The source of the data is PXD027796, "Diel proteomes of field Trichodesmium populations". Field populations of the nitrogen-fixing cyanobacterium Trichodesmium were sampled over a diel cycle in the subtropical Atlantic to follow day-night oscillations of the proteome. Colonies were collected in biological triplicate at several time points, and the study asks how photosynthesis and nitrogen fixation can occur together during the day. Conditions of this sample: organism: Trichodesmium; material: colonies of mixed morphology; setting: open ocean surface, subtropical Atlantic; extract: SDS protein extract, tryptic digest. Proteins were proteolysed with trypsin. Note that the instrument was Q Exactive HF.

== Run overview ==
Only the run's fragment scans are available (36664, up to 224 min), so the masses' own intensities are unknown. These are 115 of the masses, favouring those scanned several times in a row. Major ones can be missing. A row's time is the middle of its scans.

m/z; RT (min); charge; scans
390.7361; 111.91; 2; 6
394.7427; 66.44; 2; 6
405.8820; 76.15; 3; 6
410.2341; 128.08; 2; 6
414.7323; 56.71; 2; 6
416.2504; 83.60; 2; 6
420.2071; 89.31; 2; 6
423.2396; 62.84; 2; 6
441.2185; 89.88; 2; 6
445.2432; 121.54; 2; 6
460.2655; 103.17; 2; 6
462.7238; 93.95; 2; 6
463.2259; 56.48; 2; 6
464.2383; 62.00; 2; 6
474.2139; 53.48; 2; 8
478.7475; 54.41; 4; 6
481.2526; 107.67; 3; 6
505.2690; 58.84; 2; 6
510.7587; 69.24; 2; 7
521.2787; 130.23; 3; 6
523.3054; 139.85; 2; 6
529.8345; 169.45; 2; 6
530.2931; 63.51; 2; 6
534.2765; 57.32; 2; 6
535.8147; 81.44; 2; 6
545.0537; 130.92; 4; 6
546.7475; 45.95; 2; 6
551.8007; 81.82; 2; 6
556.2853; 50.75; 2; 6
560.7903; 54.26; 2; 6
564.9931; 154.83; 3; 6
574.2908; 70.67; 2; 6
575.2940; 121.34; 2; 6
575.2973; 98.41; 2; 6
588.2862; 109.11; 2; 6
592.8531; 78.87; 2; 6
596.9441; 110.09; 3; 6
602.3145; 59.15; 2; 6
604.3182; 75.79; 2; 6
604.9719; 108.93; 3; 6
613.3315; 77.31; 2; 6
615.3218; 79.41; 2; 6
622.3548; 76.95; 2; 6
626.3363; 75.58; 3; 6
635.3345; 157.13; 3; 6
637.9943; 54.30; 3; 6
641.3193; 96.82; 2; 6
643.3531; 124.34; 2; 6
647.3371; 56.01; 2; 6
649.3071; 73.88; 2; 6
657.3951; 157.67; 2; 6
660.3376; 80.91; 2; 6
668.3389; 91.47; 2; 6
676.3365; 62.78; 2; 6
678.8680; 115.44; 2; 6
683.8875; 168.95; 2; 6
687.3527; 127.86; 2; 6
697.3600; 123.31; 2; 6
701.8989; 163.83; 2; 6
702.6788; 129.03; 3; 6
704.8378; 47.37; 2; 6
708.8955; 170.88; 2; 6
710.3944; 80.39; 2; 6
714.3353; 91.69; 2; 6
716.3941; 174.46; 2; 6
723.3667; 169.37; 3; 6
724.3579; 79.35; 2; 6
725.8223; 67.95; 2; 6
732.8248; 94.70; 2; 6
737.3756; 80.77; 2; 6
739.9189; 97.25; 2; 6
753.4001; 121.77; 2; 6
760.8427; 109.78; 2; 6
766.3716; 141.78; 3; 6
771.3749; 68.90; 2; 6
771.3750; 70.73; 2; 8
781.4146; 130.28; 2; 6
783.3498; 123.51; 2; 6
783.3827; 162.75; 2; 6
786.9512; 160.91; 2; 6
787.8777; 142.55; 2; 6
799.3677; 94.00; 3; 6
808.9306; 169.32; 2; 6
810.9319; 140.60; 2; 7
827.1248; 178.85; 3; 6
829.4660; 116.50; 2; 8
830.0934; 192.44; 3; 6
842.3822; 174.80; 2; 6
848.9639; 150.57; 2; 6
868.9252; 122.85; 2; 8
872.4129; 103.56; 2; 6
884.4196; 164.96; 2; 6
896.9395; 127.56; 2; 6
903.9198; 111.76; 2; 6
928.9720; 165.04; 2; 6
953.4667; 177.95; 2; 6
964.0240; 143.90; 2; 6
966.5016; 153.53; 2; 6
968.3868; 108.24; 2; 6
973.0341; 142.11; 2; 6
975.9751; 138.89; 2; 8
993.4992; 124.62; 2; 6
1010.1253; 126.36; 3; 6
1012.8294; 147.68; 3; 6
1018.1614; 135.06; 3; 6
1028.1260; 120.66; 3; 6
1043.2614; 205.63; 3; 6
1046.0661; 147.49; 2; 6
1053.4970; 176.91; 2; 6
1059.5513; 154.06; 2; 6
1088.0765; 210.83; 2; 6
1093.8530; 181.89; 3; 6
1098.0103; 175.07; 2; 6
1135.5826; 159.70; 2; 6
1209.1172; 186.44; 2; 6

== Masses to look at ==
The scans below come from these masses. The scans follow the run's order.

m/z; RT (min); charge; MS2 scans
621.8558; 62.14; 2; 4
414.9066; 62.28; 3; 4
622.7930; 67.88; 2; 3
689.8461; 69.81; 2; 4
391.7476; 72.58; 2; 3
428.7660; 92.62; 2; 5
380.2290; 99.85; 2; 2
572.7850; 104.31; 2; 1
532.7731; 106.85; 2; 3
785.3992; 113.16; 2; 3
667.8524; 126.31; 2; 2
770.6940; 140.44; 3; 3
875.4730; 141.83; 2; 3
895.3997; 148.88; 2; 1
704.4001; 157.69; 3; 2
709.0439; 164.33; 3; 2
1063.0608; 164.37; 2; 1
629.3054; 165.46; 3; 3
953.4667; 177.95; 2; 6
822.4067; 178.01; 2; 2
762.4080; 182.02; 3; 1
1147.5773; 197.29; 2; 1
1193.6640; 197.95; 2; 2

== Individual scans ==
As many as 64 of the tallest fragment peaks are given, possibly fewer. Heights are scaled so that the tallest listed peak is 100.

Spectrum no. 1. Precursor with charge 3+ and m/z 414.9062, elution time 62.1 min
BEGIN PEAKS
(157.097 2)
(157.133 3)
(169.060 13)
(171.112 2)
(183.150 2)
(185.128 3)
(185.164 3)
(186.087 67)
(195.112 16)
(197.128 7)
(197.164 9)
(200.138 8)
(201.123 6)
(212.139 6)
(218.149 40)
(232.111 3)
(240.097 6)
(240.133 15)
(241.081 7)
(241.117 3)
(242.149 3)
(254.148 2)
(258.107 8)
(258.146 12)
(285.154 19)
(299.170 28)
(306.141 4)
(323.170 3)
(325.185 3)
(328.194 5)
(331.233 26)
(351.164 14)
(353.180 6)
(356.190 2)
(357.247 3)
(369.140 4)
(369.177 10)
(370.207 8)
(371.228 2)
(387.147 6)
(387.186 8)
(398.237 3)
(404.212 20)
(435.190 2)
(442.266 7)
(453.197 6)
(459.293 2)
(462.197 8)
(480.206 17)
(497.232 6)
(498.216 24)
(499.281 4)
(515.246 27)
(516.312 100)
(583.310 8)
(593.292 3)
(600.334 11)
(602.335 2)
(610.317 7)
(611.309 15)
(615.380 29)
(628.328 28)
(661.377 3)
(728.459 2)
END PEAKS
Call: KEEQLVGQIAK
Conf.: almost certain, 99%
Other contenders: none
Peak labels: 157.097 = internal-VG | 157.133 = internal-IA-CO | 185.128 = internal-IA | 186.087 = internal-GQ | 200.138 = y2-H2O | 201.123 = y2-NH3 | 218.149 = y2 | 240.097 = internal-EQ-H2O | 240.133 = b2-H2O | 241.117 = b2-NH3 | 242.149 = internal-QL | 258.107 = internal-EQ | 258.146 = b2 | 285.154 = internal-VGQ | 299.170 = internal-GQI | 331.233 = y3 | 369.140 = internal-EEQ-H2O | 369.177 = b3-H2O | 370.207 = internal-GQIA | 387.147 = internal-EEQ | 387.186 = b3 | 398.237 = internal-QLVG | 442.266 = y4-NH3 | 459.293 = y4 | 497.232 = b4-H2O | 498.216 = b4-NH3 | 499.281 = y5-NH3 | 515.246 = b4 | 516.312 = y5 | 600.334 = a5 | 610.317 = b5-H2O | 615.380 = y6 | 628.328 = b5 | 728.459 = y7

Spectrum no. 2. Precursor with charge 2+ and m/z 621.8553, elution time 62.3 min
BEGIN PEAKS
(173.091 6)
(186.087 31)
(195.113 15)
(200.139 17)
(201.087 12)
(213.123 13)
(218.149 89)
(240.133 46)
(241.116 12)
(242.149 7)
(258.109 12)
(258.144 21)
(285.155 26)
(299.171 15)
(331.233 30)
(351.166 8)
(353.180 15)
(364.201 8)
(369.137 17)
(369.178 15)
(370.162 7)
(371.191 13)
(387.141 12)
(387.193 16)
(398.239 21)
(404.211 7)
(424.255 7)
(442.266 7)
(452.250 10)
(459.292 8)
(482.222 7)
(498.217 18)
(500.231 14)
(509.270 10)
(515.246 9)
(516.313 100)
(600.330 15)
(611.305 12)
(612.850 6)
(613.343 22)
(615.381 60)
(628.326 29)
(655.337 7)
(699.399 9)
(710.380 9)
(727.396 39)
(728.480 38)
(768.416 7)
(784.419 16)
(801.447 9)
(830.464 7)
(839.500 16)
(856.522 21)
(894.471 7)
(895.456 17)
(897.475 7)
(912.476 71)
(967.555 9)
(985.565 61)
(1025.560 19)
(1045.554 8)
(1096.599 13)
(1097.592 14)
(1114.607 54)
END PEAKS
Same neutral mass as scan 1, at another charge and at about the same time. The peaks in common include scan 1's b2, b4, b5, y2, y3, y4, y5 and y6.
Call: KEEQLVGQIAK
Conf.: almost certain, 99%
Other contenders: none
Peak labels: 186.087 = internal-GQ | 200.139 = y2-H2O | 218.149 = y2 | 240.133 = b2-H2O | 241.116 = b2-NH3 | 242.149 = internal-QL | 258.109 = internal-EQ | 258.144 = b2 | 285.155 = internal-VGQ | 299.171 = internal-GQI | 331.233 = y3 | 353.180 = internal-EQL-H2O | 364.201 = b6(2+) | 369.178 = b3-H2O | 370.162 = b3-NH3 | 371.191 = internal-EQL | 398.239 = internal-QLVG | 442.266 = y4-NH3 | 459.292 = y4 | 498.217 = b4-NH3 | 500.231 = internal-EEQL | 515.246 = b4 | 516.313 = y5 | 600.330 = a5 | 611.305 = b5-NH3 | 612.850 = precursor-H2O(2+) | 613.343 = precursor-NH3(2+) | 615.381 = y6 | 628.326 = b5 | 699.399 = a6 | 727.396 = b6 | 784.419 = b7 | 839.500 = y8-NH3 | 856.522 = y8 | 894.471 = b8-H2O | 895.456 = b8-NH3 | 912.476 = b8 | 967.555 = y9-H2O | 985.565 = y9 | 1025.560 = b9 | 1096.599 = b10 | 1114.607 = y10

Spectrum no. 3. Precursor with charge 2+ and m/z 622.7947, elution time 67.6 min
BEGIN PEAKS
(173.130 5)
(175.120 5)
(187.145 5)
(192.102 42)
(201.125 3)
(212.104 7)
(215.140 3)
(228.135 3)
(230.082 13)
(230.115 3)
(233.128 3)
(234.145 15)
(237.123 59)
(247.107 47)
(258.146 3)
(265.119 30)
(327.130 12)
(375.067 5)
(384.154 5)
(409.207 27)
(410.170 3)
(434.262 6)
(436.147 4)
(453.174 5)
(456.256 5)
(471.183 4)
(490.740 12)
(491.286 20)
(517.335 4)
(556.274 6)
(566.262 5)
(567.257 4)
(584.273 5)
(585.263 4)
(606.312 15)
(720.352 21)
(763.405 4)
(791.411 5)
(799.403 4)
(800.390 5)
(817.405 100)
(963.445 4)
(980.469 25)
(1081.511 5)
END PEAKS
Call: unidentified

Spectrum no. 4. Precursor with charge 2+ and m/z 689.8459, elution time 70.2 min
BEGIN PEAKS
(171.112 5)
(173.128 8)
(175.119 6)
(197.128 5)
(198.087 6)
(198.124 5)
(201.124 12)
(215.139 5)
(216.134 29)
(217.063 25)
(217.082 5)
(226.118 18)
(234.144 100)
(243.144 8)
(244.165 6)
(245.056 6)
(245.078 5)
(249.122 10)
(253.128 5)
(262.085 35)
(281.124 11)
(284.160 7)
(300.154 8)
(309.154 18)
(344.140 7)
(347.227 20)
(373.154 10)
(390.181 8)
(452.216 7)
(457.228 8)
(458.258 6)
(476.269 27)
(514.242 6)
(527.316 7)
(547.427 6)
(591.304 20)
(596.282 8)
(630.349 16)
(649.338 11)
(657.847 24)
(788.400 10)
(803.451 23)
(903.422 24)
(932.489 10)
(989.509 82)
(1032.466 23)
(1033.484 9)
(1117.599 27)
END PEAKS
Call: M[+15.9949]NKGELVDEISK
Conf.: almost certain, 99%
Other contenders: none
Peak labels: 173.128 = internal-IS-CO | 198.087 = b2-CH4SO | 201.124 = internal-IS | 216.134 = y2-H2O | 217.082 = internal-DE-CO | 234.144 = y2 | 243.144 = internal-NK | 245.056 = b2-NH3 | 245.078 = internal-DE | 262.085 = b2 | 300.154 = internal-GEL | 347.227 = y3 | 373.154 = b3-NH3 | 390.181 = b3 | 452.216 = b8(2+) | 457.228 = internal-ELVD | 458.258 = y4-H2O | 476.269 = y4 | 591.304 = y5 | 657.847 = precursor-CH4SO(2+) | 788.400 = b7 | 803.451 = y7 | 903.422 = b8 | 932.489 = y8 | 989.509 = y9 | 1032.466 = b9 | 1117.599 = y10

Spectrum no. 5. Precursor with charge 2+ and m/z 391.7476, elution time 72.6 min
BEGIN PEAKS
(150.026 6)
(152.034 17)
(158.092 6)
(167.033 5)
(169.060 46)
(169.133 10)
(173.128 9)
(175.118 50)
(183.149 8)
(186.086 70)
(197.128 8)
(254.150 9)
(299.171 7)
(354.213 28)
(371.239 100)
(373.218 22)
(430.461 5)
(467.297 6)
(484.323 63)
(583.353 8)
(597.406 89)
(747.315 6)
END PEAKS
Call: GQILPVR
Conf.: highly likely, 90%
Other contenders: ANILPVR (less likely, 5%)
Another sequence also explains some of the peaks.
Peak labels (top candidate): 158.092 = a2 | 169.060 = b2-NH3 | 169.133 = internal-PV-CO | 175.118 = y1 | 186.086 = b2 | 197.128 = internal-PV | 299.171 = b3 | 354.213 = y3-NH3 | 371.239 = y3 | 467.297 = y4-NH3 | 484.323 = y4 | 597.406 = y5

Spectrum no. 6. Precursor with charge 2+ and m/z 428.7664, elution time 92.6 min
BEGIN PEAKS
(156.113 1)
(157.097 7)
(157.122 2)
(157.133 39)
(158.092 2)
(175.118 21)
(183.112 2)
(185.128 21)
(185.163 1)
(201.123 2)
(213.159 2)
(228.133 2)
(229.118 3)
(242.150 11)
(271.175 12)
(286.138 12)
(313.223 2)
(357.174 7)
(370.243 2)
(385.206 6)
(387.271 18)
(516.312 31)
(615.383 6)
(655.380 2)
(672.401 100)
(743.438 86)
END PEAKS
Call: IAGVEVLR
Conf.: highly likely, 95%
Other contenders: none
Peak labels: 157.097 = internal-GV | 157.133 = a2 | 158.092 = y1-NH3 | 175.118 = y1 | 185.128 = b2 | 185.163 = internal-VL-CO | 201.123 = internal-VE-CO | 213.159 = internal-VL | 228.133 = internal-AGV | 229.118 = internal-VE | 242.150 = b3 | 271.175 = y2-NH3 | 286.138 = internal-GVE | 357.174 = internal-AGVE | 370.243 = y3-NH3 | 385.206 = internal-GVEV | 387.271 = y3 | 516.312 = y4 | 615.383 = y5 | 655.380 = y6-NH3 | 672.401 = y6 | 743.438 = y7

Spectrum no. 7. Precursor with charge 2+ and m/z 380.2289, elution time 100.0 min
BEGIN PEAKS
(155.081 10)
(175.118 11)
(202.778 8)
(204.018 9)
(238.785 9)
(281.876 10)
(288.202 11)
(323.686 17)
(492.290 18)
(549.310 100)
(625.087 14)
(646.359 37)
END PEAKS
Call: IPGGFLR
Conf.: almost certain, 99%
Other contenders: none
Peak labels: 155.081 = internal-PG | 175.118 = y1 | 288.202 = y2 | 323.686 = y6(2+) | 492.290 = y4 | 549.310 = y5 | 646.359 = y6

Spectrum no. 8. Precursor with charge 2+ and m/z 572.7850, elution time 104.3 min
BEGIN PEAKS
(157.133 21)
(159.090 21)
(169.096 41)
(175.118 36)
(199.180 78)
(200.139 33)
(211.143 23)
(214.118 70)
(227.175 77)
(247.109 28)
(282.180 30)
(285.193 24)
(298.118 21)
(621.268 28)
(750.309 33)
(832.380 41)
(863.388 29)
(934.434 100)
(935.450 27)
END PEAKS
Call: LPAIEMAEDR
Conf.: highly likely, 90%
Other contenders: none
Peak labels: 175.118 = y1 | 211.143 = b2 | 282.180 = b3 | 621.268 = y5 | 750.309 = y6 | 863.388 = y7 | 934.434 = y8

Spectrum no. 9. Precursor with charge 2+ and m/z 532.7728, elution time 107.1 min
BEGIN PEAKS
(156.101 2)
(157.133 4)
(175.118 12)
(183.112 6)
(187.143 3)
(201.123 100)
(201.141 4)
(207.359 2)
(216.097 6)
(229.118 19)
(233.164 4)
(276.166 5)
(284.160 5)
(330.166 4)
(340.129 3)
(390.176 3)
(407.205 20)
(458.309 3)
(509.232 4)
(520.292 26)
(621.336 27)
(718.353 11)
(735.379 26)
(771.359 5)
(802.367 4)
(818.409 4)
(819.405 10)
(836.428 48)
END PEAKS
Call: DLTNTLMTR
Conf.: almost certain, 99%
Other contenders: none
Peak labels: 175.118 = y1 | 201.123 = a2 | 216.097 = internal-TN | 229.118 = b2 | 276.166 = y2 | 330.166 = b3 | 390.176 = y3-NH3 | 407.205 = y3 | 520.292 = y4 | 621.336 = y5 | 718.353 = y6-NH3 | 735.379 = y6 | 818.409 = y7-H2O | 819.405 = y7-NH3 | 836.428 = y7

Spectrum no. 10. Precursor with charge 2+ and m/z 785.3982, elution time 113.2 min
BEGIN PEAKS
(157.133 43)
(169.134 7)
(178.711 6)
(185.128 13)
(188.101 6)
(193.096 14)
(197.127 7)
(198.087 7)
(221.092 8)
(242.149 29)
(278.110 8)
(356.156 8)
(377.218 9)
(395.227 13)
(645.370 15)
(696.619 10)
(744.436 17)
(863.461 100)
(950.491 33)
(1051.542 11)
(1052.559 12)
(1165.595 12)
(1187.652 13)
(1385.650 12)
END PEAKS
Call: AIGYNTSPGNSITFK
Conf.: almost certain, 99%
Other contenders: none
Peak labels: 157.133 = a2 | 185.128 = b2 | 193.096 = internal-GY-CO | 221.092 = internal-GY | 242.149 = b3 | 278.110 = internal-YN | 356.156 = internal-SPGN | 377.218 = y3-H2O | 395.227 = y3 | 863.461 = y8 | 950.491 = y9 | 1051.542 = y10

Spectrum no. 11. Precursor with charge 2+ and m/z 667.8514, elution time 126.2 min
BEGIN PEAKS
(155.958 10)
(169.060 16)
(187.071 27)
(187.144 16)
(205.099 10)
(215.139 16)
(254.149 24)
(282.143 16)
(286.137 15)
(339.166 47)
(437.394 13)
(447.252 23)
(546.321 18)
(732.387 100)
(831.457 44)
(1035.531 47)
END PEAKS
Call: EGIGFVGEVSNVK
Conf.: almost certain, 99%
Other contenders: none
Peak labels: 169.060 = b2-H2O | 187.071 = b2 | 282.143 = b3-H2O | 286.137 = internal-VGE | 339.166 = b4-H2O | 447.252 = y4 | 546.321 = y5 | 732.387 = y7 | 831.457 = y8 | 1035.531 = y10

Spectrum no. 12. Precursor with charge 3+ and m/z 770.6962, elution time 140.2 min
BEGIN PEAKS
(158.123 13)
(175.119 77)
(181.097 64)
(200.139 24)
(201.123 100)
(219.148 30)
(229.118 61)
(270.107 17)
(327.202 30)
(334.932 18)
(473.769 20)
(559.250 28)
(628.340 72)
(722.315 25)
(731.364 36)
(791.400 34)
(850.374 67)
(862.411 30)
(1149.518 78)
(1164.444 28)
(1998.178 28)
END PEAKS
Call: M[+15.9949]PSAVGYQPTLGTEMGELQER
Conf.: less likely, 35%
Other contenders: none
Peak labels: 175.119 = y1 | 181.097 = b2-CH4SO | 559.250 = b6 | 722.315 = b7 | 731.364 = y6 | 850.374 = b8 | 862.411 = y7 | 1149.518 = y10

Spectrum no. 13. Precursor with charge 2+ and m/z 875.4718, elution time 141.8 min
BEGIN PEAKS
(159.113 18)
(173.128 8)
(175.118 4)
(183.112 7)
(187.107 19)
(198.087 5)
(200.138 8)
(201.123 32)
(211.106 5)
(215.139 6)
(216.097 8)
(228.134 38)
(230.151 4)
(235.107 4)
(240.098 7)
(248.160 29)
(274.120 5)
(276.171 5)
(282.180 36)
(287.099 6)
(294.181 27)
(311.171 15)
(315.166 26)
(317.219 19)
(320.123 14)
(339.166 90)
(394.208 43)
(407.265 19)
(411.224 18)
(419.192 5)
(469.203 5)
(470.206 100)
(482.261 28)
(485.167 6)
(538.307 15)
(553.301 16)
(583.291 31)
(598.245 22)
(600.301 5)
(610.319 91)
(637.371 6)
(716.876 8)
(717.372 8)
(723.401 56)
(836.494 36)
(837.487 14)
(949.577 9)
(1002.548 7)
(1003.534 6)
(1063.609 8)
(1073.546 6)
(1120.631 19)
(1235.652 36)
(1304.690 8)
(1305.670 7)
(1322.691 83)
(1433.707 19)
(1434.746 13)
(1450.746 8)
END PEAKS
Call: ISVQSN[+0.9840]GNLLIGAAYTK
Conf.: almost certain, 99%
Other contenders: none
Peak labels: 159.113 = internal-SV-CO | 173.128 = a2 | 183.112 = b2-H2O | 187.107 = internal-SV | 198.087 = internal-QS-H2O | 200.138 = internal-VQ-CO | 201.123 = b2 | 216.097 = internal-QS | 228.134 = internal-VQ | 230.151 = y2-H2O | 235.107 = internal-AY | 248.160 = y2 | 282.180 = b3-H2O | 287.099 = internal-N[+0.9840]GN | 315.166 = internal-SVQ | 411.224 = y3 | 482.261 = y4 | 553.301 = y5 | 610.319 = y6 | 716.876 = y14-H2O(2+) | 717.372 = y14-NH3(2+) | 723.401 = y7 | 836.494 = y8 | 949.577 = y9 | 1063.609 = y10 | 1120.631 = y11 | 1235.652 = y12 | 1304.690 = y13-H2O | 1305.670 = y13-NH3 | 1322.691 = y13 | 1433.707 = y14-NH3 | 1450.746 = y14

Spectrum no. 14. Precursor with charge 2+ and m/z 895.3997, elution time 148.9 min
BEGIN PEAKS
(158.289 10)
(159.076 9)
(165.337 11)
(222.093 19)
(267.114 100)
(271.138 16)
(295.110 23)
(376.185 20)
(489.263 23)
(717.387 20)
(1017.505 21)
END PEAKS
Call: MYYDSDANLDILNDK
Conf.: highly likely, 90%
Other contenders: none
Peak labels: 267.114 = a2 | 295.110 = b2 | 376.185 = y3 | 489.263 = y4 | 717.387 = y6

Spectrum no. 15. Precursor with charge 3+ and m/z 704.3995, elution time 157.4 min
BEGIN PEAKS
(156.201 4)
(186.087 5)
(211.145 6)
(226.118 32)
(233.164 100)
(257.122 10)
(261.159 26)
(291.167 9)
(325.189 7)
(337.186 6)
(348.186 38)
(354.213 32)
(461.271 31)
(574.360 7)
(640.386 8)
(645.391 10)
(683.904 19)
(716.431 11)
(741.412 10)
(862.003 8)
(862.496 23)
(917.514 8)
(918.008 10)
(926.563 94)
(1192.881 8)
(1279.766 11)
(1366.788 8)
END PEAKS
Call: FLQGAIDSPQKPLAAIIGGSK
Conf.: almost certain, 99%
Other contenders: none
Peak labels: 186.087 = internal-QG | 211.145 = internal-PL | 226.118 = internal-PQ | 233.164 = a2 | 257.122 = internal-QGA | 261.159 = b2 | 291.167 = y3 | 348.186 = y4 | 354.213 = internal-PQK | 461.271 = y5 | 574.360 = y6 | 640.386 = y13(2+) | 645.391 = y7 | 683.904 = y14(2+) | 716.431 = y8 | 741.412 = y15(2+) | 862.003 = y18(2+) | 917.514 = y19-NH3(2+) | 918.008 = y19-NH3(2+)+i | 926.563 = y10 | 1279.766 = y13 | 1366.788 = y14

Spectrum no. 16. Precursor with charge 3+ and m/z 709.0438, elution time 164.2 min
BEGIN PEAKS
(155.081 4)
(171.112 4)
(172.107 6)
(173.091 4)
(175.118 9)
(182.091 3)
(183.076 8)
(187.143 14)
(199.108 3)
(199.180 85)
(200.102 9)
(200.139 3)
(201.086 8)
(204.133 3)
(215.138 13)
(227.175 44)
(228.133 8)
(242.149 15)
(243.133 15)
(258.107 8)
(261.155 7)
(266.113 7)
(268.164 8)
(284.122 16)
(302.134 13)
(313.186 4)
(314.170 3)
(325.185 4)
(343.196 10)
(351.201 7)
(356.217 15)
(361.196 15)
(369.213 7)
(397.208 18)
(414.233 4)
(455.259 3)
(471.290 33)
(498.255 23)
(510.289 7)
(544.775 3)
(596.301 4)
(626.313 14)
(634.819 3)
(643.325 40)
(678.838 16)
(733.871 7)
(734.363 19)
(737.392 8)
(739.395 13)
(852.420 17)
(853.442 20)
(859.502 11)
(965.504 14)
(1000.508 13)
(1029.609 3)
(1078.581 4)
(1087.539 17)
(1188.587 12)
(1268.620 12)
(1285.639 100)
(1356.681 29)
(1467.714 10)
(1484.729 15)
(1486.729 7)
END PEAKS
Call: LLEATIQAPTSFNIQHWR
Conf.: almost certain, 99%
Other contenders: none
Peak labels: 155.081 = internal-AT-H2O | 171.112 = internal-PT-CO | 172.107 = internal-QA-CO | 173.091 = internal-AT | 175.118 = y1 | 183.076 = internal-EA-H2O | 187.143 = internal-TI-CO | 199.108 = internal-PT | 199.180 = a2 | 200.102 = internal-QA | 200.139 = internal-NI-CO | 201.086 = internal-EA | 215.138 = internal-TI | 227.175 = b2 | 228.133 = internal-NI | 242.149 = internal-IQ | 243.133 = internal-LE | 284.122 = internal-EAT-H2O | 302.134 = internal-EAT | 313.186 = internal-IQA | 314.170 = internal-LEA | 325.185 = internal-TIQ-H2O | 343.196 = internal-TIQ | 356.217 = b3 | 361.196 = y2 | 414.233 = internal-ATIQ | 498.255 = y3 | 510.289 = b5-H2O | 626.313 = y4 | 643.325 = y10(2+) | 678.838 = y11(2+) | 733.871 = y12-H2O(2+) | 734.363 = y12-NH3(2+) | 739.395 = y5 | 853.442 = y6 | 1000.508 = y7 | 1087.539 = y8 | 1188.587 = y9 | 1268.620 = y10-NH3 | 1285.639 = y10 | 1356.681 = y11 | 1467.714 = y12-NH3 | 1484.729 = y12

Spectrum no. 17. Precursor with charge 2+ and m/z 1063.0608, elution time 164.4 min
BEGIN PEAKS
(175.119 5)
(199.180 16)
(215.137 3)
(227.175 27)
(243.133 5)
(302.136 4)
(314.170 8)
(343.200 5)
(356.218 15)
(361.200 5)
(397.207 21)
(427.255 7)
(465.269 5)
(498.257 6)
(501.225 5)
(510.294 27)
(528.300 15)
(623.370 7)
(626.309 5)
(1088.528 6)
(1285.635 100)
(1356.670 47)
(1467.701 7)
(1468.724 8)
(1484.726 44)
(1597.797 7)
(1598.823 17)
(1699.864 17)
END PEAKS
The same neutral mass as scan 16, at another charge and at about the same time. Shared peaks include that scan's b3, y1, y2, y3, y4, y10, y11 and y12.
Call: LLEATIQAPTSFNIQHWR
Conf.: almost certain, 99%
Other contenders: none
Peak labels: 175.119 = y1 | 199.180 = a2 | 215.137 = internal-TI | 227.175 = b2 | 243.133 = internal-LE | 314.170 = internal-LEA | 356.218 = b3 | 361.200 = y2 | 427.255 = b4 | 498.257 = y3 | 510.294 = b5-H2O | 528.300 = b5 | 623.370 = b6-H2O | 626.309 = y4 | 1285.635 = y10 | 1356.670 = y11 | 1467.701 = y12-NH3 | 1484.726 = y12 | 1597.797 = y13

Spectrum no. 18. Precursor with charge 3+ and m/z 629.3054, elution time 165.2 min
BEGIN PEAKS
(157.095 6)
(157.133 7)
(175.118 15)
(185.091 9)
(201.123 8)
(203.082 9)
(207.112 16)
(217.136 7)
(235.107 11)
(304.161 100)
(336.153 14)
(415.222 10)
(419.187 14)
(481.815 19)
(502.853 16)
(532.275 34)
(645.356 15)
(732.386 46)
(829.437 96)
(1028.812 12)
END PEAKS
Call: YATYAMLAGDPSILDER
Conf.: almost certain, 99%
Other contenders: none
Peak labels: 157.095 = internal-PS-CO | 175.118 = y1 | 185.091 = internal-PS | 201.123 = internal-SI | 203.082 = internal-AM | 207.112 = a2 | 235.107 = b2 | 304.161 = y2 | 336.153 = b3 | 415.222 = y7(2+) | 419.187 = y3 | 532.275 = y4 | 645.356 = y5 | 732.386 = y6 | 829.437 = y7

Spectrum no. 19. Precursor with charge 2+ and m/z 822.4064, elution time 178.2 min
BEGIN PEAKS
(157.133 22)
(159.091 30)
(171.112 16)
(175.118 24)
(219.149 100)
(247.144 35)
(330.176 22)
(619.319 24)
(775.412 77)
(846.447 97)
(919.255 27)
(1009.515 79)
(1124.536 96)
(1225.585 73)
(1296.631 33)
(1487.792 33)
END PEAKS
Call: VFTATDYAGVIEAMR
Conf.: almost certain, 99%
Other contenders: none
Peak labels: 175.118 = y1 | 219.149 = a2 | 247.144 = b2 | 330.176 = b3-H2O | 619.319 = y5 | 775.412 = y7 | 846.447 = y8 | 1009.515 = y9 | 1124.536 = y10 | 1225.585 = y11 | 1296.631 = y12

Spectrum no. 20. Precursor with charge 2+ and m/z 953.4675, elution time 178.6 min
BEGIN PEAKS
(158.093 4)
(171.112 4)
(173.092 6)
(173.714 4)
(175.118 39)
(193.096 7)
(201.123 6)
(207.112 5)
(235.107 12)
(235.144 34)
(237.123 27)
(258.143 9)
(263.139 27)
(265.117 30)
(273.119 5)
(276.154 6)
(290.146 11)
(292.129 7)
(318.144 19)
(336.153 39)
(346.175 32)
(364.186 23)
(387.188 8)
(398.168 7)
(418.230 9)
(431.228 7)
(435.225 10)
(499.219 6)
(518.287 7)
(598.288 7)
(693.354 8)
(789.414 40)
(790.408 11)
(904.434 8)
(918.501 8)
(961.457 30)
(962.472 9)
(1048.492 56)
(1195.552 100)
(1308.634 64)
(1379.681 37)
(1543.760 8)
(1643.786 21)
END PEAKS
Call: no confident match

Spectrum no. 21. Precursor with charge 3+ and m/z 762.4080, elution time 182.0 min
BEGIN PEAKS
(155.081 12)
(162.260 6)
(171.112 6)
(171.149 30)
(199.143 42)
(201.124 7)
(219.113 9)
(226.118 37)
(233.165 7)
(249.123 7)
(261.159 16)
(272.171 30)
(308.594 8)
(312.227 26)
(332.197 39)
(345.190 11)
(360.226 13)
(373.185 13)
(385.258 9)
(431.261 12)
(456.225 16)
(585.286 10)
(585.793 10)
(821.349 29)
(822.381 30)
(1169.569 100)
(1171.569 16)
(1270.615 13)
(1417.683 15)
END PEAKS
Call: VVLFALPGAFTPTC[+71.0371]SSTHLPR
Conf.: less likely, 35%
Other contenders: none
Peak labels: 155.081 = internal-PG | 171.149 = a2 | 199.143 = b2 | 219.113 = internal-FA | 226.118 = internal-PGA | 233.165 = internal-LF-CO | 249.123 = internal-FT | 261.159 = internal-LF | 272.171 = y2 | 312.227 = b3 | 332.197 = internal-LFA | 360.226 = internal-VLF | 373.185 = internal-PGAF | 385.258 = y3 | 431.261 = internal-VLFA | 585.286 = y10(2+) | 585.793 = y10(2+)+i | 1169.569 = y10 | 1270.615 = y11 | 1417.683 = y12

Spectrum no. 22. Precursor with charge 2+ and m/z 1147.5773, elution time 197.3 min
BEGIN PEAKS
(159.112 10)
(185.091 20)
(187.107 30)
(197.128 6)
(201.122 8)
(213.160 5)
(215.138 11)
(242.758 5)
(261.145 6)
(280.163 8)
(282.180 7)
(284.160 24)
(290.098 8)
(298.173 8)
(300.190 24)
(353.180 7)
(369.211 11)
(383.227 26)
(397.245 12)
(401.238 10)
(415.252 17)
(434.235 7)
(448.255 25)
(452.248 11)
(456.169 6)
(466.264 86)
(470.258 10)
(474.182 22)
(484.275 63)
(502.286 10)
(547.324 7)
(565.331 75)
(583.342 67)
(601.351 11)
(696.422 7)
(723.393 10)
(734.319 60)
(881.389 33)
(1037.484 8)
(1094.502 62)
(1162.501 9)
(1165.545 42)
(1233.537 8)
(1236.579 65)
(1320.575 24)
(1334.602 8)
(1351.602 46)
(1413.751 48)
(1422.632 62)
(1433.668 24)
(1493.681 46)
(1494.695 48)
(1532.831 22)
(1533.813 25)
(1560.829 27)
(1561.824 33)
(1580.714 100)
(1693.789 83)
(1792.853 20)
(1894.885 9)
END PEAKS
Call: SVITTVVTAADAAGRFPSSSDLE
Conf.: almost certain, 99%
Other contenders: none
Peak labels: 159.112 = a2 | 185.091 = internal-PS | 187.107 = b2 | 197.128 = internal-IT-H2O | 201.122 = internal-TV | 213.160 = internal-VI | 215.138 = internal-IT | 261.145 = y2 | 282.180 = b3-H2O | 290.098 = internal-SSD | 300.190 = b3 | 383.227 = b4-H2O | 401.238 = b4 | 415.252 = internal-VITT | 474.182 = internal-PSSSD | 484.275 = b5-H2O | 502.286 = b5 | 583.342 = b6-H2O | 601.351 = b6 | 734.319 = y7 | 881.389 = y8 | 1037.484 = y9 | 1094.502 = y10 | 1165.545 = y11 | 1236.579 = y12 | 1351.602 = y13 | 1413.751 = b15 | 1422.632 = y14 | 1493.681 = y15 | 1494.695 = y15+i | 1532.831 = a16 | 1560.829 = b16 | 1561.824 = b16+i | 1693.789 = y17 | 1792.853 = y18

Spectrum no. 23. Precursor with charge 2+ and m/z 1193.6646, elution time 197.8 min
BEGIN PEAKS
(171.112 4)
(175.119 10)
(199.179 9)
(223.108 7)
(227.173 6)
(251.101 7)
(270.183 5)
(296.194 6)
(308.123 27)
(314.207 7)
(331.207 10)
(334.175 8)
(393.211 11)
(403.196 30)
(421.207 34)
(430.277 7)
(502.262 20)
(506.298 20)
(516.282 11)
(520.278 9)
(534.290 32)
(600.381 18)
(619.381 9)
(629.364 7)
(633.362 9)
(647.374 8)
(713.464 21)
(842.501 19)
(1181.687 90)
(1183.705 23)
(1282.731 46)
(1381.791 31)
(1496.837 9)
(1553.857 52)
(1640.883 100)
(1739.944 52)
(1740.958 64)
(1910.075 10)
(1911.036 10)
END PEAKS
Call: LISYGIVSGDVTPIEEIGLVGVR
Conf.: almost certain, 99%
Other contenders: none
Peak labels: 171.112 = internal-GI | 175.119 = y1 | 199.179 = a2 | 223.108 = internal-SY-CO | 227.173 = b2 | 251.101 = internal-SY | 270.183 = internal-GIV | 296.194 = b3-H2O | 308.123 = internal-SYG | 314.207 = b3 | 331.207 = y3 | 334.175 = internal-YGI | 421.207 = internal-ISYG | 430.277 = y4 | 506.298 = a5 | 516.282 = b5-H2O | 534.290 = b5 | 600.381 = y6 | 619.381 = a6 | 629.364 = b6-H2O | 633.362 = y12-NH3(2+) | 647.374 = b6 | 713.464 = y7 | 842.501 = y8 | 1181.687 = y11 | 1282.731 = y12 | 1381.791 = y13 | 1496.837 = y14 | 1553.857 = y15 | 1640.883 = y16 | 1739.944 = y17 | 1740.958 = y17+i | 1910.075 = y19

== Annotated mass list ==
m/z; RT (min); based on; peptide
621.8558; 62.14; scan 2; KEEQLVGQIAK
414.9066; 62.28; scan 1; KEEQLVGQIAK
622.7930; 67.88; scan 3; unknown
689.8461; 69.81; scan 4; M[+15.9949]NKGELVDEISK
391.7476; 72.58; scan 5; GQILPVR
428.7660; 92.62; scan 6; IAGVEVLR
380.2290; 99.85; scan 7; IPGGFLR
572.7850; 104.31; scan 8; LPAIEMAEDR
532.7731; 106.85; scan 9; DLTNTLMTR
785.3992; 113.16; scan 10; AIGYNTSPGNSITFK
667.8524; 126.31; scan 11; EGIGFVGEVSNVK
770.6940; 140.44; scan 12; M[+15.9949]PSAVGYQPTLGTEMGELQER (only a guess)
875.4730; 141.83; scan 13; ISVQSN[+0.9840]GNLLIGAAYTK
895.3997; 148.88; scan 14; MYYDSDANLDILNDK
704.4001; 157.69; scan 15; FLQGAIDSPQKPLAAIIGGSK
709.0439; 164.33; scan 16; LLEATIQAPTSFNIQHWR
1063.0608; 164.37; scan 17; LLEATIQAPTSFNIQHWR
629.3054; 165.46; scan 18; YATYAMLAGDPSILDER
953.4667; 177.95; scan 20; unknown
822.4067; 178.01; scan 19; VFTATDYAGVIEAMR
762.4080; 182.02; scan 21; VVLFALPGAFTPTC[+71.0371]SSTHLPR (only a guess)
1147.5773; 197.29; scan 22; SVITTVVTAADAAGRFPSSSDLE
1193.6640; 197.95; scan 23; LISYGIVSGDVTPIEEIGLVGVR